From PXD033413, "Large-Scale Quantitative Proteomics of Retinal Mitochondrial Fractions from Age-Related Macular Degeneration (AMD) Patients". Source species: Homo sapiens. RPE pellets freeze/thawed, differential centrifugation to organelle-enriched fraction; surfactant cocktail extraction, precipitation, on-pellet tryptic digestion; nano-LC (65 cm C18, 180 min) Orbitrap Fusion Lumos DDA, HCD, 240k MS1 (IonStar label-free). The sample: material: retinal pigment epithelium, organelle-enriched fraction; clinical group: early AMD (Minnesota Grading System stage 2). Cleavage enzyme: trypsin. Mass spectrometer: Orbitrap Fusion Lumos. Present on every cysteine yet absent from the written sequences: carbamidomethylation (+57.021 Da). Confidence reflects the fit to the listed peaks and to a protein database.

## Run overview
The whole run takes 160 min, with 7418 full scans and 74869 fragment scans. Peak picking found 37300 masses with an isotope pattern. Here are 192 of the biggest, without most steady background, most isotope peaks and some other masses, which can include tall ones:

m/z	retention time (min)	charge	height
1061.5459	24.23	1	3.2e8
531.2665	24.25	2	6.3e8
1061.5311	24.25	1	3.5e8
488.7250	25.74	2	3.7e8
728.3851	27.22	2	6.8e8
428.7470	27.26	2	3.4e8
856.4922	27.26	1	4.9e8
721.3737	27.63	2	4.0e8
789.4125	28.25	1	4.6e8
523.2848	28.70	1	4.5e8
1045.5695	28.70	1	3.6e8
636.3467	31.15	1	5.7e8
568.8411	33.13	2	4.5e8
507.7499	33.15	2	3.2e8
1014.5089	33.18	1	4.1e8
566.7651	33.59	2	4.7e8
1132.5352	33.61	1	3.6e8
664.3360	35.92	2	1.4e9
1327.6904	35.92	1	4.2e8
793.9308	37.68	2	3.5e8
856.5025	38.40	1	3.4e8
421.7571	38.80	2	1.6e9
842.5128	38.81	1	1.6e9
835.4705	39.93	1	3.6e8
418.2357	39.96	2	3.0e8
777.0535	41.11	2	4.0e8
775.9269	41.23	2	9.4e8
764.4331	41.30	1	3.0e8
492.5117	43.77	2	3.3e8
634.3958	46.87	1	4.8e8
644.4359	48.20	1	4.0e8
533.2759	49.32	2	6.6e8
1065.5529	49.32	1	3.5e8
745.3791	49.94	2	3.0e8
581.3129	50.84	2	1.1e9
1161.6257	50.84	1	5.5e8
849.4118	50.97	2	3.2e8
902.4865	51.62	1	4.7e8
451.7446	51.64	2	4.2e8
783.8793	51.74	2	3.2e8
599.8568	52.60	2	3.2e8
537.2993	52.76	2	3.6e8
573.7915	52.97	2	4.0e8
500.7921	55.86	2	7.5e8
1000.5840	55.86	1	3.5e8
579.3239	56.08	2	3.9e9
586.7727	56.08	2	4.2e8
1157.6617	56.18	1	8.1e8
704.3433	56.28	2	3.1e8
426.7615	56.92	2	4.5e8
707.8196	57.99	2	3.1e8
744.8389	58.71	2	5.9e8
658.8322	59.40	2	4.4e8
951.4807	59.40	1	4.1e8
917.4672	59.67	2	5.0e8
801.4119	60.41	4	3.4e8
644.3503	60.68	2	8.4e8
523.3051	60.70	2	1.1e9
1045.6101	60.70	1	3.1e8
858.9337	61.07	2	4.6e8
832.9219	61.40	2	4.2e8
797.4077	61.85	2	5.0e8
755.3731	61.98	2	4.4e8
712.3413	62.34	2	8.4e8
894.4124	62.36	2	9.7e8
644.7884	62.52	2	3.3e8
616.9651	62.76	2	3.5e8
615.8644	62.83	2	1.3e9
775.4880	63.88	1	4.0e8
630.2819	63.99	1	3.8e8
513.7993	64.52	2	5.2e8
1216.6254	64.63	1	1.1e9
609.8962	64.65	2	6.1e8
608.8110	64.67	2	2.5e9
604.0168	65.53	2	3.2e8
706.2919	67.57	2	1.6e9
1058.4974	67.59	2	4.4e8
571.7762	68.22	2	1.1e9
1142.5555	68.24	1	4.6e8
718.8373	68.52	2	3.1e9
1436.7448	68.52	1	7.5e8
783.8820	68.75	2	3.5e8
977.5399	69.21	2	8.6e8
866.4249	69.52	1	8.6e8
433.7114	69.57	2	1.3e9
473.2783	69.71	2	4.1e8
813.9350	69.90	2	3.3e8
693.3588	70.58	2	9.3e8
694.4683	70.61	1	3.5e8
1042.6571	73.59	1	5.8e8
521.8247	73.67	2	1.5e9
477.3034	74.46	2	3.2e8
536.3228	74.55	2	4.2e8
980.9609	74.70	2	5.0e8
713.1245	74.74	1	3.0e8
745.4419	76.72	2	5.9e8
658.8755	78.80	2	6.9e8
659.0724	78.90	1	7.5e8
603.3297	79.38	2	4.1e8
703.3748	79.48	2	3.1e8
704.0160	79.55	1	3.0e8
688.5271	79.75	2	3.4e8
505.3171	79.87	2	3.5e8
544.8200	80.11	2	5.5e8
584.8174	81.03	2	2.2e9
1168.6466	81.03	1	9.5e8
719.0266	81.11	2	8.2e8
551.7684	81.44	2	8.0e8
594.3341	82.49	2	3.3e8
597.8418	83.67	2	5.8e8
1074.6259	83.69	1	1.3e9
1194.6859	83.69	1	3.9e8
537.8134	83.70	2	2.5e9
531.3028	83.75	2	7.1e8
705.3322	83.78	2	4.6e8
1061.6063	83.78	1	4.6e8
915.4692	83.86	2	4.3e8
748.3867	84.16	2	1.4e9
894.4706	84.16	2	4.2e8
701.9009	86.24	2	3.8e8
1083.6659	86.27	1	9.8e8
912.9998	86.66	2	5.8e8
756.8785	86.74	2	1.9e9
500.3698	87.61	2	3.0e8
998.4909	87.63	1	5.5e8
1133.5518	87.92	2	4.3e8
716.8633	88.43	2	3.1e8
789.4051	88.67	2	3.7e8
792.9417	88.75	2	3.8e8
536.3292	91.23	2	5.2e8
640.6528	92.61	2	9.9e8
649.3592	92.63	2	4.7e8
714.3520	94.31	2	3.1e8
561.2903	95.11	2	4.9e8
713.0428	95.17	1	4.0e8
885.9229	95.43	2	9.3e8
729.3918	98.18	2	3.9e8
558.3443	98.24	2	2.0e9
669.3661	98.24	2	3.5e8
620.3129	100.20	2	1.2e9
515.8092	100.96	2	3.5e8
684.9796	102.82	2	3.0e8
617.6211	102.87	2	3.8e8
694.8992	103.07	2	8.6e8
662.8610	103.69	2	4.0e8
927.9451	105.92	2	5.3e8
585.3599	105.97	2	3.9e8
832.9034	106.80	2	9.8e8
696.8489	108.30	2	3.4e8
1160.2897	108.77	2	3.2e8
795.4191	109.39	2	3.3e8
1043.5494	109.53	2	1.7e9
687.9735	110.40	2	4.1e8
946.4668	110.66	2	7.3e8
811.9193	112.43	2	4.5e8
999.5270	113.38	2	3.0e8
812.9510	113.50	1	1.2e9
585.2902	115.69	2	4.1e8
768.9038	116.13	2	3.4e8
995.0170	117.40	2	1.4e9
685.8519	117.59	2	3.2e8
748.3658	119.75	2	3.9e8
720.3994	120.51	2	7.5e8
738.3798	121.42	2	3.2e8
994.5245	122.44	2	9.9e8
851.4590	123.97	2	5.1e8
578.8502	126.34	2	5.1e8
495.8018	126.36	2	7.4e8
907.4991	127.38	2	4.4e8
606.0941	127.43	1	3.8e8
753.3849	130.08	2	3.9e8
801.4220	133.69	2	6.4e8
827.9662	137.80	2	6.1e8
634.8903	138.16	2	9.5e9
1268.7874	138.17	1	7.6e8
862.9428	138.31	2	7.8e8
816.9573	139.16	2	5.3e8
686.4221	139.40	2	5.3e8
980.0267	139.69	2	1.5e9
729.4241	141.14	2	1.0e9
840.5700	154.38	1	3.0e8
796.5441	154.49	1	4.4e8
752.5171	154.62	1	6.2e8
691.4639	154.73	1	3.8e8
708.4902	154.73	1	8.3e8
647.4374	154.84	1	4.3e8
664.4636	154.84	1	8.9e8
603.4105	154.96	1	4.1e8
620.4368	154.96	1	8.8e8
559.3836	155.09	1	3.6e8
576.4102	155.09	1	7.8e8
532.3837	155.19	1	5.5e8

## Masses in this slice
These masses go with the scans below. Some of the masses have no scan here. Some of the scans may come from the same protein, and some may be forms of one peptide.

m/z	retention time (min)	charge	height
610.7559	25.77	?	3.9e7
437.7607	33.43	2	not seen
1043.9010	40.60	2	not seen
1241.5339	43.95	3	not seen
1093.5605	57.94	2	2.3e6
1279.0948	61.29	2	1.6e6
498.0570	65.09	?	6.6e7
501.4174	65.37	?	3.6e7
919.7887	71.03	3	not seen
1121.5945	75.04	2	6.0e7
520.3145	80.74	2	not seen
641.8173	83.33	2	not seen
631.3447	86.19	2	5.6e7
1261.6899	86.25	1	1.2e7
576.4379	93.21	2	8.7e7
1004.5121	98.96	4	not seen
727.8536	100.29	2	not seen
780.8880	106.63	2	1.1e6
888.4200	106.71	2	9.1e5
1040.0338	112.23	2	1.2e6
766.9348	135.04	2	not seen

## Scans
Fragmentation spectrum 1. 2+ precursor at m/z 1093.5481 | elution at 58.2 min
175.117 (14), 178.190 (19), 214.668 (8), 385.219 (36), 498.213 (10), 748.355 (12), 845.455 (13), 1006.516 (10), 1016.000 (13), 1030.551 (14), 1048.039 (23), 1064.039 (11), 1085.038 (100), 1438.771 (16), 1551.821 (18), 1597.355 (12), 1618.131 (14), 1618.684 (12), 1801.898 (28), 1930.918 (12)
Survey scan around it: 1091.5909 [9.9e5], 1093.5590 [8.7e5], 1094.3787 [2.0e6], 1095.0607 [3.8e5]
Sequence: RVEPVCSGLQAQILHCYR (90%)
From: MICOS complex subunit MIC25 (CHCHD6, Q9BRQ6)
Fragment ions:
1085.038: p-NH3++
385.219: b3
1801.898: y15
1551.821: b14
1438.771: b13
175.117: y1
1930.918: y16
748.355: y5
1006.516: b17++
498.213: y3

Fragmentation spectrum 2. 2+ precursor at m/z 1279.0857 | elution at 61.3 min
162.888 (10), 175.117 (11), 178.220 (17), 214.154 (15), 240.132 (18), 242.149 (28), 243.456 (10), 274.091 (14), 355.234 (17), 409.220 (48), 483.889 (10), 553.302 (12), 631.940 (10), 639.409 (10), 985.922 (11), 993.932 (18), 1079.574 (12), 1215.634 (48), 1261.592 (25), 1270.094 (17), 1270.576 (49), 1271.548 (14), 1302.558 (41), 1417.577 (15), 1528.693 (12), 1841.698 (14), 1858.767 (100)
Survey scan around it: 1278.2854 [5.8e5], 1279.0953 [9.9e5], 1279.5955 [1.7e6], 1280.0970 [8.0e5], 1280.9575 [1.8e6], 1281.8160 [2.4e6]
Sequence: QLISEKPSQEDGNTTEEFDSFR (90%)
From: Guided entry of tail-anchored proteins factor CAMLG (CAMLG, P49069)
Fragment ions:
1858.767: y16
1270.576: p-NH3++
409.220: y3
1302.558: y11
242.149: b2
993.932: y17++
1270.094: p-H2O++
355.234: b3
214.154: a2
1417.577: y12
553.302: b5-H2O
175.117: y1

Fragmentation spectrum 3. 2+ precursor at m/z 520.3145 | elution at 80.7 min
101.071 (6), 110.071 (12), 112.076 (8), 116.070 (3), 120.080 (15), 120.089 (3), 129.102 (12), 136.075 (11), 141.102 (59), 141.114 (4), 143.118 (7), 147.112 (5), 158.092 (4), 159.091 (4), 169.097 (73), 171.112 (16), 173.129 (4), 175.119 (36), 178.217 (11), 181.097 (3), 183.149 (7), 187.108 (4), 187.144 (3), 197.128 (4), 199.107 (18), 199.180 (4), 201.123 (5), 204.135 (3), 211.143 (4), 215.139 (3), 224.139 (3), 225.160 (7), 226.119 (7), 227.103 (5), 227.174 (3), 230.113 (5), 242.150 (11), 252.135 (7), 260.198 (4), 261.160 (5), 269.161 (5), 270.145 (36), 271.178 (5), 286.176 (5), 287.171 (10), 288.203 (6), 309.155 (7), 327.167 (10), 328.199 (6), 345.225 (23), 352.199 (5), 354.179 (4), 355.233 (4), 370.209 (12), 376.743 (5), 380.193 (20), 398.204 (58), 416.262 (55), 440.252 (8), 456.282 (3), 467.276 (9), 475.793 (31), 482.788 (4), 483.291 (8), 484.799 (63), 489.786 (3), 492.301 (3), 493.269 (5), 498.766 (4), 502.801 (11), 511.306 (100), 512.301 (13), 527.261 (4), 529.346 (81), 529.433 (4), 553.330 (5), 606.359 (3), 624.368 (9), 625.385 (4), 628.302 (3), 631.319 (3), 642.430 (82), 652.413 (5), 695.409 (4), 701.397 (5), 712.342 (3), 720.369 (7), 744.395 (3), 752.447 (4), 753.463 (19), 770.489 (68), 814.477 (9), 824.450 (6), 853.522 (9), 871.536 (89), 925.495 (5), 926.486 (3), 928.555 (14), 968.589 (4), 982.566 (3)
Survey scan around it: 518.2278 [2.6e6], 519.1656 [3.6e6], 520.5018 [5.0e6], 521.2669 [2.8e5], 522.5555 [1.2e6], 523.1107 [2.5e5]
Sequence: no confident match

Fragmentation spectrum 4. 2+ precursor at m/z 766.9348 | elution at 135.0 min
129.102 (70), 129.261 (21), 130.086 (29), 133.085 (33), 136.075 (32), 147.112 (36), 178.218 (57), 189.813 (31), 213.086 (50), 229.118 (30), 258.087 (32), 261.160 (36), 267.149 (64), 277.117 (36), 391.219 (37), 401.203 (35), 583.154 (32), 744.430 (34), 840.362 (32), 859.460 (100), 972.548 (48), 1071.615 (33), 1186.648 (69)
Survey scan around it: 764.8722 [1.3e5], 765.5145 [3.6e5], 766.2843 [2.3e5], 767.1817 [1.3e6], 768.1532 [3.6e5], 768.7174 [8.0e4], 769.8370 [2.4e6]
Sequence: RLFLVDDLVDSLK (99%)
From: Reticulon-4 (RTN4, Q9NQC3)
Fragment ions:
859.460: b7
129.102: y1-H2O
1186.648: b10
972.548: b8
147.112: y1
744.430: b6
1071.615: b9
130.086: y1-NH3

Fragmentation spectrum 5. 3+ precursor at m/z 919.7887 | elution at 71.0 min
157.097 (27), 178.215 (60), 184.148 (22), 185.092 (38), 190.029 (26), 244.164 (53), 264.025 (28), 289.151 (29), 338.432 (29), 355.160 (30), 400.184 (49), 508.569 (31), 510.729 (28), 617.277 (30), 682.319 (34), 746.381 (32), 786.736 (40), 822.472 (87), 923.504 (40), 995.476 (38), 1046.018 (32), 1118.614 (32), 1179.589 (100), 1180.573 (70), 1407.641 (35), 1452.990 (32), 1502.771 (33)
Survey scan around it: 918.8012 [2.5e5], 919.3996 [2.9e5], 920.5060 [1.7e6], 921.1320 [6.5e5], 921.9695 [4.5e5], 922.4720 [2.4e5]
Sequence: SPSQPGQSGLCGVAAAATGHTPPLAEAPK (90%)
From: Protein WWC2 (WWC2, Q6AWC2)
Fragment ions:
1179.589: y25++
822.472: y8
244.164: y2
400.184: b4
923.504: y9
185.092: b2
682.319: b7
1502.771: y16
157.097: a2

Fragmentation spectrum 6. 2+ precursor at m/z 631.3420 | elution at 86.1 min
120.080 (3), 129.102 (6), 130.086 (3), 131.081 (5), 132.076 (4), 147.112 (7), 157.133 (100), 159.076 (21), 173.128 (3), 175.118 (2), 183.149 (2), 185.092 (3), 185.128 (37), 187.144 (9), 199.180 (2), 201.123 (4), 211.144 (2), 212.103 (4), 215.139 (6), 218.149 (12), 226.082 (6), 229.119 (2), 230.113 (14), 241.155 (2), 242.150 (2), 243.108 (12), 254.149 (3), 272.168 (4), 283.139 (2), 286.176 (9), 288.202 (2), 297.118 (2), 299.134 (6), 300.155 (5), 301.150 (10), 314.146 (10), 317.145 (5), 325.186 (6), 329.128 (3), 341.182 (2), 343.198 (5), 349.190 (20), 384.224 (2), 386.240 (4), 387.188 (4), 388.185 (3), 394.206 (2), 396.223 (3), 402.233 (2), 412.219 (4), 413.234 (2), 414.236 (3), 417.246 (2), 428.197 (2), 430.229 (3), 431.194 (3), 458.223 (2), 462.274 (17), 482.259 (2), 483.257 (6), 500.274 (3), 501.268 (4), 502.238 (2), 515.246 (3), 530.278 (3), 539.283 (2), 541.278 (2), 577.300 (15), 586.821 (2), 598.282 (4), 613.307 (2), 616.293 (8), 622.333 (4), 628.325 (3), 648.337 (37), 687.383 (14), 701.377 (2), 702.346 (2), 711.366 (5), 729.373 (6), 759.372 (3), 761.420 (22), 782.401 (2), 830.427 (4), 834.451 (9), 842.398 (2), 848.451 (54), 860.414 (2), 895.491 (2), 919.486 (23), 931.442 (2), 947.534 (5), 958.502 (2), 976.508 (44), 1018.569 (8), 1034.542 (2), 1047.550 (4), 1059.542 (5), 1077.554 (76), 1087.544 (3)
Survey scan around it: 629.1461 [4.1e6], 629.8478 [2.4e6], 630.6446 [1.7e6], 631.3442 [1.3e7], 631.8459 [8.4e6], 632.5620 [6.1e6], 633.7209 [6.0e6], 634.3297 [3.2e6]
Sequence: AITGASLADIMAK (99%)
From: Large ribosomal subunit protein eL24 (RPL24, P83731)
Fragment ions:
157.133: a2
1077.554: y11
848.451: y8
976.508: y10
648.337: y6
185.128: b2
919.486: y9
761.420: y7
159.076: internal-TG
349.190: y3
462.274: y4
577.300: y5
230.113: internal-TGA
218.149: y2
187.144: internal-IT-CO
286.176: b3
147.112: y1
483.257: b6-H2O
129.102: y1-H2O
325.186: b4-H2O
215.139: internal-IT
1059.542: y11-H2O
317.145: internal-TGAS
300.155: internal-LAD
131.081: internal-TG-CO
343.198: b4
387.188: internal-SLAD
622.333: p-H2O++
501.268: b6
386.240: a5
201.123: y2-NH3
212.103: internal-TGA-H2O
530.278: y11-H2O++
414.236: b5
130.086: y1-NH3
396.223: b5-H2O
431.194: internal-ADIM
958.502: y10-H2O
782.401: b9-H2O
539.283: y11++
586.821: y12-H2O++
895.491: b10-H2O
229.119: internal-DI

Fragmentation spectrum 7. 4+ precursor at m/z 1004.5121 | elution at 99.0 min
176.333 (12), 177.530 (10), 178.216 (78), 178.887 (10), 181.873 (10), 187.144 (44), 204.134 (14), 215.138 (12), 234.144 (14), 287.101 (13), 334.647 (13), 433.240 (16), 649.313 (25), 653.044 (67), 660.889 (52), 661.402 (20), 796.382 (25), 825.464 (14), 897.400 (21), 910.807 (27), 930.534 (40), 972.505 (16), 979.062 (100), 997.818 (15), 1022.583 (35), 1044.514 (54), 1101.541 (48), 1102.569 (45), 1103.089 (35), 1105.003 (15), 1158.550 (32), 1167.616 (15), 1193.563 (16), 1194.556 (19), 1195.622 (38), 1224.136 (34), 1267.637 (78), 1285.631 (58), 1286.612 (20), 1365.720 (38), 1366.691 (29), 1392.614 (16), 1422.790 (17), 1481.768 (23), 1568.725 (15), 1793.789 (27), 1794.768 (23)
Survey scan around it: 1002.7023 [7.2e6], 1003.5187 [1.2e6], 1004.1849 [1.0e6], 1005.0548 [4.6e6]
Sequence: RGPLSQNGSFGPSPVSGGECSPPLTVEPPVRPLSATLNR (90%)
From: Transport and Golgi organization protein 1 homolog (MIA3, Q5JRA6)
Fragment ions:
979.062: y18++
1267.637: y24++
653.044: y18+++
1285.631: b13
1044.514: b10
660.889: y12++
1101.541: b11
187.144: internal-LT-CO
930.534: y17++
1365.720: y26++
1195.622: y22++
1022.583: y19++
1224.136: y23++
910.807: y26+++
1481.768: b15
825.464: y15++
215.138: internal-LT

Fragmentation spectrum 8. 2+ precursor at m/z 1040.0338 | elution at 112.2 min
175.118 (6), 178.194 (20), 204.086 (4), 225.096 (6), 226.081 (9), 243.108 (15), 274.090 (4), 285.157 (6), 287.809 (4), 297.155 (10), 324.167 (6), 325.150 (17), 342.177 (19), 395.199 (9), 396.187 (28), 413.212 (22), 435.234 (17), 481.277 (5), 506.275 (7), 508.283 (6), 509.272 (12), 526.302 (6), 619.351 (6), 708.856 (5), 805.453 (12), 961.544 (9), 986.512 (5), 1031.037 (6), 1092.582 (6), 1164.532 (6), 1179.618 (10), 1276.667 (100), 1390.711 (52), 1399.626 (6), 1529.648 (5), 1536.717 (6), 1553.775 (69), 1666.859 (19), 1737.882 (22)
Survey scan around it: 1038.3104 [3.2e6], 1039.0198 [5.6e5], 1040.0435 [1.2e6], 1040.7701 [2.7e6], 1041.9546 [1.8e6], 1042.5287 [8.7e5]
Sequence: QNVAIYNPSMGVSVLAPYR (99%)
From: Nectin-1 (NECTIN1, Q15223)
Fragment ions:
1276.667: y12
1553.775: y14
1390.711: y13
396.187: b4-NH3
413.212: b4
1737.882: y16
1666.859: y15
342.177: b3
325.150: b3-NH3
435.234: y3
243.108: b2
509.272: b5-NH3
805.453: y7
1179.618: y11
961.544: y9
226.081: b2-NH3
395.199: b4-H2O
506.275: y4
508.283: b5-H2O
225.096: b2-H2O
175.118: y1
1092.582: y10
285.157: internal-NVA
526.302: b5
1031.037: p-H2O++
324.167: b3-H2O
619.351: y5
481.277: y9++

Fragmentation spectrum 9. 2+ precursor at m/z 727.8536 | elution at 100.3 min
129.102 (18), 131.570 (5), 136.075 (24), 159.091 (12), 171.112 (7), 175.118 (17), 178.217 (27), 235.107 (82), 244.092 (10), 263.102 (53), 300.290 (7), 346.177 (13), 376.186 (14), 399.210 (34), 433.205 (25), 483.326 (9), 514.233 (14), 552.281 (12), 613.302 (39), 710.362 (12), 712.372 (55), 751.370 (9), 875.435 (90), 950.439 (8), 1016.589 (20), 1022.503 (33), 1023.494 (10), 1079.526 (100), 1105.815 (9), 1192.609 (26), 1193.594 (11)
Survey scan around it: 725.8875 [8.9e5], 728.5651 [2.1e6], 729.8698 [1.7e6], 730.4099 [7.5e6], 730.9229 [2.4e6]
Sequence: DFLGFYVVDSHR (99%)
From: Inter-alpha-trypsin inhibitor heavy chain H3 (ITIH3, Q06033)
Fragment ions:
1079.526: y9
875.435: y7
235.107: a2
712.372: y6
263.102: b2
613.302: y5
399.210: y3
1022.503: y8
1192.609: y10
433.205: b4
136.075: immonium Y
175.118: y1
376.186: b3
514.233: y4
171.112: internal-LG

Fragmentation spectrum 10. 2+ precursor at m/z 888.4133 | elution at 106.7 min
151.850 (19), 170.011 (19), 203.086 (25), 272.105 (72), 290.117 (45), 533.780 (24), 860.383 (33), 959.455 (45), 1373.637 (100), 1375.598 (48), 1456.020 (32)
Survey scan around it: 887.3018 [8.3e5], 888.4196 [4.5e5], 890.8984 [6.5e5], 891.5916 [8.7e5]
Sequence: AMSIPMWVDNVQCPK (90%)
From: Scavenger receptor cysteine-rich type 1 protein M130 (CD163, Q86VB7)
Fragment ions:
1373.637: y11
272.105: b3-H2O
290.117: b3
959.455: y8
860.383: y7
203.086: b2

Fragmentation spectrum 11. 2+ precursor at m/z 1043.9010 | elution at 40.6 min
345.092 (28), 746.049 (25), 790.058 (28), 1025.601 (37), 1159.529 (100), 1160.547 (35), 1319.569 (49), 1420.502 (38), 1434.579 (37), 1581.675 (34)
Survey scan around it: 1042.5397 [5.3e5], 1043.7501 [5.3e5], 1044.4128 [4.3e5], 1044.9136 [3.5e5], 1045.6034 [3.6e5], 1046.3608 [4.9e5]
Sequence: CANCFDCPGCMHTLSTR (90%)
From: Dynactin subunit 4 (DCTN4, Q9UJW0)
Fragment ions:
1159.529: y10
1319.569: y11
1434.579: y12
1581.675: y13

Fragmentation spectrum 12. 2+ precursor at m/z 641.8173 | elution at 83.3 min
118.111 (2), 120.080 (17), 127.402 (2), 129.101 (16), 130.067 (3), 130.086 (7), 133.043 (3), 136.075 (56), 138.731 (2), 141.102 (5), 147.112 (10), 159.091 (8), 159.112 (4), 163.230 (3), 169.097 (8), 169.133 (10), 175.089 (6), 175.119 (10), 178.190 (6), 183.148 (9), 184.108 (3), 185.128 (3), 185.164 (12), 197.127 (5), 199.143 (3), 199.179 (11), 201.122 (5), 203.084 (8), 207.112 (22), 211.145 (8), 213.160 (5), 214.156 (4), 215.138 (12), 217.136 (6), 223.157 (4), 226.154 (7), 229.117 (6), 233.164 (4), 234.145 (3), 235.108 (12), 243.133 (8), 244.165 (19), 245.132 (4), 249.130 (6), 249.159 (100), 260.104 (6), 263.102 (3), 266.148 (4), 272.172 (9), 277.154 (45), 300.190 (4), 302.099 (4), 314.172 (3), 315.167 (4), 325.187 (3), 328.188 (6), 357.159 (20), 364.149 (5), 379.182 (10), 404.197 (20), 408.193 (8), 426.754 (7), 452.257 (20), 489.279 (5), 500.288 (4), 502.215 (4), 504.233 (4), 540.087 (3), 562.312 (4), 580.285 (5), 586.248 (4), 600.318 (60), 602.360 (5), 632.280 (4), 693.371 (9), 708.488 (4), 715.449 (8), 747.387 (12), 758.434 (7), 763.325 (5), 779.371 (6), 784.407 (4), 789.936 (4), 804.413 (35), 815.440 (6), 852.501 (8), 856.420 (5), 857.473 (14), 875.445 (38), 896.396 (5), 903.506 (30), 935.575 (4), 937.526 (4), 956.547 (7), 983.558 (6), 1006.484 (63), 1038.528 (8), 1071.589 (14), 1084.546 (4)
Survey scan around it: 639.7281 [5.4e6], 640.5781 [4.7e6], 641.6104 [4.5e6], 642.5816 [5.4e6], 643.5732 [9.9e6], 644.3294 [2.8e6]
Sequence: YIMAGFPVCPK (99%)
From: 2',5'-phosphodiesterase 12 (PDE12, Q6L8Q7)
Fragment ions:
249.159: a2
1006.484: y9
600.318: y5
136.075: immonium Y
277.154: b2
875.445: y8
804.413: y7
404.197: y3
357.159: internal-PVC
244.165: y2
120.080: immonium F
129.101: y1-H2O
747.387: y6
147.112: y1
169.133: internal-PV-CO
203.084: internal-MA
408.193: b3
226.154: y2-H2O
130.086: y1-NH3
175.089: internal-MA-CO
217.136: internal-IM-CO
260.104: internal-VC
197.127: internal-PV
245.132: internal-IM
133.043: immonium C(cam)

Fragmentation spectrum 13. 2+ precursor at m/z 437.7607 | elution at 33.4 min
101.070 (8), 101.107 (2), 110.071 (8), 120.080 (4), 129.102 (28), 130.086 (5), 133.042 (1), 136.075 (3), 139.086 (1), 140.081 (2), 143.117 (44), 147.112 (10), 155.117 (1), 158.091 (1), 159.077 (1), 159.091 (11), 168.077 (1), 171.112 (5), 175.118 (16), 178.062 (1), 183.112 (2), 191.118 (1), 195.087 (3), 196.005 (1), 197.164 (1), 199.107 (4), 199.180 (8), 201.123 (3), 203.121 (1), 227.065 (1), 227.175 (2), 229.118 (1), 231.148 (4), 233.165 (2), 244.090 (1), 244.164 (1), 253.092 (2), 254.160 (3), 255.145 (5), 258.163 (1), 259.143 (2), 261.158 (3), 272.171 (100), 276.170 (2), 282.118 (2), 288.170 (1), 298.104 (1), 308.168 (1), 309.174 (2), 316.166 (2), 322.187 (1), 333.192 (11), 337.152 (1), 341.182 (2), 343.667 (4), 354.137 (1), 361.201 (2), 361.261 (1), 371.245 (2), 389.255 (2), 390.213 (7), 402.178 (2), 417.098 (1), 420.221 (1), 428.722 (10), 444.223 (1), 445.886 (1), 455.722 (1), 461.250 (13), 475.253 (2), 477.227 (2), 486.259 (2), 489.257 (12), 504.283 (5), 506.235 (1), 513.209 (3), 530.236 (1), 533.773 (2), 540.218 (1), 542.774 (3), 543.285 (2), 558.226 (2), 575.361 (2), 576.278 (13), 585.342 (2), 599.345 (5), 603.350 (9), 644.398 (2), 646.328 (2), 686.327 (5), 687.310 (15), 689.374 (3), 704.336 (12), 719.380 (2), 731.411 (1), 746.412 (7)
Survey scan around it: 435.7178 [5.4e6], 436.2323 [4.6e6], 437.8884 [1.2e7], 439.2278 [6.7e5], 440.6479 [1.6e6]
Sequence: KFLVDPR (98%)
From: Glycine dehydrogenase (decarboxylating), mitochondrial (GLDC, P23378)
Fragment ions:
272.171: y2
175.118: y1
603.350: b5
746.412: y6
255.145: y2-NH3
599.345: y5
120.080: immonium F
254.160: y2-H2O
389.255: b3
371.245: b3-H2O
276.170: b2
259.143: b2-NH3
475.253: internal-FLVD
101.107: a1
585.342: b5-H2O
486.259: y4
158.091: y1-NH3
258.163: b2-H2O
361.261: a3

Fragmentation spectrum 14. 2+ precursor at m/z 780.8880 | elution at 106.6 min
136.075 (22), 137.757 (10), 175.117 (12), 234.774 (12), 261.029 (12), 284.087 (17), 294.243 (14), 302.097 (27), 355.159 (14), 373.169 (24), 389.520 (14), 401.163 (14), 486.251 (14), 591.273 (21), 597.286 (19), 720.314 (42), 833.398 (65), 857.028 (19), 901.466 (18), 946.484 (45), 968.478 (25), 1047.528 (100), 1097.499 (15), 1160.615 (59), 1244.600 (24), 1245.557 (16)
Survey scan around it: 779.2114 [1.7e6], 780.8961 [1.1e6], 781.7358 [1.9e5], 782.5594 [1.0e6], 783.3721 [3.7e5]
Sequence: EGDVLTLLESEREA (99%)
From: Small ribosomal subunit protein eS28 (RPS28, P62857)
Fragment ions:
1047.528: y9
833.398: y7
1160.615: y10
946.484: y8
720.314: y6
302.097: b3
373.169: a4
591.273: y5
597.286: b6-H2O
284.087: b3-H2O
401.163: b4

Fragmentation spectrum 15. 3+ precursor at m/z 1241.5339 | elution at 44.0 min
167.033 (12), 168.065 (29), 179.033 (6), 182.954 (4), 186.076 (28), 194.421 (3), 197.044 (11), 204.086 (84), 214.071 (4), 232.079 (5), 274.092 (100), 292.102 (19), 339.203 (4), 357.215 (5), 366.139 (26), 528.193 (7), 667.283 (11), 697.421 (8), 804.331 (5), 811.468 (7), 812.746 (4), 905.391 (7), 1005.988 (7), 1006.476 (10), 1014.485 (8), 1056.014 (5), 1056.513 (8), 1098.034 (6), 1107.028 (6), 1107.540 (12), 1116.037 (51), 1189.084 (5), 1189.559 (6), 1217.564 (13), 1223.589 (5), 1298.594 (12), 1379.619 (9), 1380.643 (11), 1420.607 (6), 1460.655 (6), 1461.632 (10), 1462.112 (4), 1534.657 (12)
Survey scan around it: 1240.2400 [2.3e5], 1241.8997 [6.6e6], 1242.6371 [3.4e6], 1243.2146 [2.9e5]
Sequence: VASVININPN(HexNAc3Hex4Fuc1NeuAc1)TTHSTGSCR (90%)
From: Lysosome-associated membrane glycoprotein 2 (LAMP2, P13473)
Fragment ions:
274.092: NeuAc-H2O oxonium
204.086: HexNAc oxonium
1116.037: Y1++
168.065: HexNAc-2H2O oxonium
186.076: HexNAc-H2O oxonium
366.139: HexHexNAc oxonium
292.102: NeuAc oxonium
1217.564: Y2++
1298.594: Y3++
667.283: y6
1379.619: Y4++
697.421: b7
1014.485: Y0++
811.468: b8
905.391: y8
528.193: Hex2HexNAc oxonium
1460.655: Y5++
804.331: y7
1189.084: Y1+Fuc++
357.215: b4
339.203: b4-H2O

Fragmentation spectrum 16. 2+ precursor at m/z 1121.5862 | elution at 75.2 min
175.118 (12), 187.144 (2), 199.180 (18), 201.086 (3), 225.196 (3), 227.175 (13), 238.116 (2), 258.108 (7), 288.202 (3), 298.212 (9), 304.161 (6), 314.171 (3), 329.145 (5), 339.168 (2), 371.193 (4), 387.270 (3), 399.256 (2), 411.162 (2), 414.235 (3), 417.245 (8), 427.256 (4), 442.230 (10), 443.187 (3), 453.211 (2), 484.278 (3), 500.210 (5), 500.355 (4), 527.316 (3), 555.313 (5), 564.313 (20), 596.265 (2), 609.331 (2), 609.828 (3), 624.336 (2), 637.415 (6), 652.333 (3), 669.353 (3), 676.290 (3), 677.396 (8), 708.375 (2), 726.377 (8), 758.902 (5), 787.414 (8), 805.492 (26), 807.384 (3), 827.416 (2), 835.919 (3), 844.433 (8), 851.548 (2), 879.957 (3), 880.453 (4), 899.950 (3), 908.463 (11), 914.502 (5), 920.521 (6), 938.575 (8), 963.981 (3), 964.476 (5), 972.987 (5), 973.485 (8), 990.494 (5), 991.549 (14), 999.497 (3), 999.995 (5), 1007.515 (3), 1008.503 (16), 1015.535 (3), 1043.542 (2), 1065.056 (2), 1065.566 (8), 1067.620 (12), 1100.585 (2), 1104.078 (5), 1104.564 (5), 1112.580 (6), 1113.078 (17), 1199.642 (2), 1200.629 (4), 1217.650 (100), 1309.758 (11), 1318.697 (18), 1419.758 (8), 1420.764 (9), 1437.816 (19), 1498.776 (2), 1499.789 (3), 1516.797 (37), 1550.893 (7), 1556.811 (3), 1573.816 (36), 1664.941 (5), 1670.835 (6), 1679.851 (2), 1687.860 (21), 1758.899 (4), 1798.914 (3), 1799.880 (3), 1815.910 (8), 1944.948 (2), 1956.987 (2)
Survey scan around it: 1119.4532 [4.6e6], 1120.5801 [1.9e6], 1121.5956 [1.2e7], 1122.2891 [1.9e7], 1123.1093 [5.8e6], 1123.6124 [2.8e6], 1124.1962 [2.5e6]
Sequence: IIAEGANGPTTPEADKIFLER (99%)
From: Glutamate dehydrogenase 1, mitochondrial (GLUD1, P00367) (or a close relative)
Fragment ions:
1217.650: y10
1516.797: y13
1573.816: y14
805.492: y6
1687.860: y15
564.313: y4
199.180: a2
1318.697: y11
1113.078: p-NH3++
1008.503: y19++
991.549: y8
227.175: b2
175.118: y1
908.463: y17++
298.212: b3
1420.764: y12 13C
417.245: y3
677.396: y5
1815.910: y17
973.485: y18++ 13C
844.433: y15++
1419.758: y12
726.377: b8
787.414: y14++
258.108: internal-AEG
304.161: y2
920.521: y7
1670.835: y15-NH3
1112.580: p-H2O++
999.995: y19-NH3++
329.145: internal-AEGA
1104.564: b12-H2O
972.987: y18++
758.902: y13++
964.476: y18-NH3++
555.313: b6
427.256: b4
1200.629: y10-NH3
1758.899: y16
371.193: internal-IAEG
880.453: y16++ 13C
201.086: internal-AE
899.950: y17-NH3++
652.333: b7-NH3
609.828: y10++ 13C
835.919: y15-NH3++
314.171: internal-IAE
1007.515: b11-H2O
999.497: y19-H2O++
963.981: y18-H2O++
669.353: b7
484.278: b5
1499.789: y13-H2O 13C
527.316: a6
879.957: y16++
609.331: y10++
1944.948: y18
1199.642: y10-H2O
1498.776: y13-H2O

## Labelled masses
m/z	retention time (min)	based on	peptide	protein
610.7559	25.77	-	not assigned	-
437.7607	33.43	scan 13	KFLVDPR	GLDC
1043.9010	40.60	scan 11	CANCFDCPGCMHTLSTR	DCTN4
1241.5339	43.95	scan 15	VASVININPN(HexNAc3Hex4Fuc1NeuAc1)TTHSTGSCR	LAMP2
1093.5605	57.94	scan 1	RVEPVCSGLQAQILHCYR	CHCHD6
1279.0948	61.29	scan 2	QLISEKPSQEDGNTTEEFDSFR	CAMLG
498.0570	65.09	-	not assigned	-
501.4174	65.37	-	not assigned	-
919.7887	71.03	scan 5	SPSQPGQSGLCGVAAAATGHTPPLAEAPK	WWC2
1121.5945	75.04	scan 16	IIAEGANGPTTPEADKIFLER	GLUD1 (or a close relative)
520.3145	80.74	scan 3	not assigned	-
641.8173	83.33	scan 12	YIMAGFPVCPK	PDE12
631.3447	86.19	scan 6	AITGASLADIMAK	RPL24
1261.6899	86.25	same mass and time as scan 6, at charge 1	AITGASLADIMAK	RPL24
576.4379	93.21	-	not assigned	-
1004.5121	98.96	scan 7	RGPLSQNGSFGPSPVSGGECSPPLTVEPPVRPLSATLNR	MIA3
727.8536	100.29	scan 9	DFLGFYVVDSHR	ITIH3
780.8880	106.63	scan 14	EGDVLTLLESEREA	RPS28
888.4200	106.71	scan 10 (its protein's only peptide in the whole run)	AMSIPMWVDNVQCPK	CD163 (rests on one peptide)
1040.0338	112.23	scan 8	QNVAIYNPSMGVSVLAPYR	NECTIN1
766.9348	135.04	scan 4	RLFLVDDLVDSLK	RTN4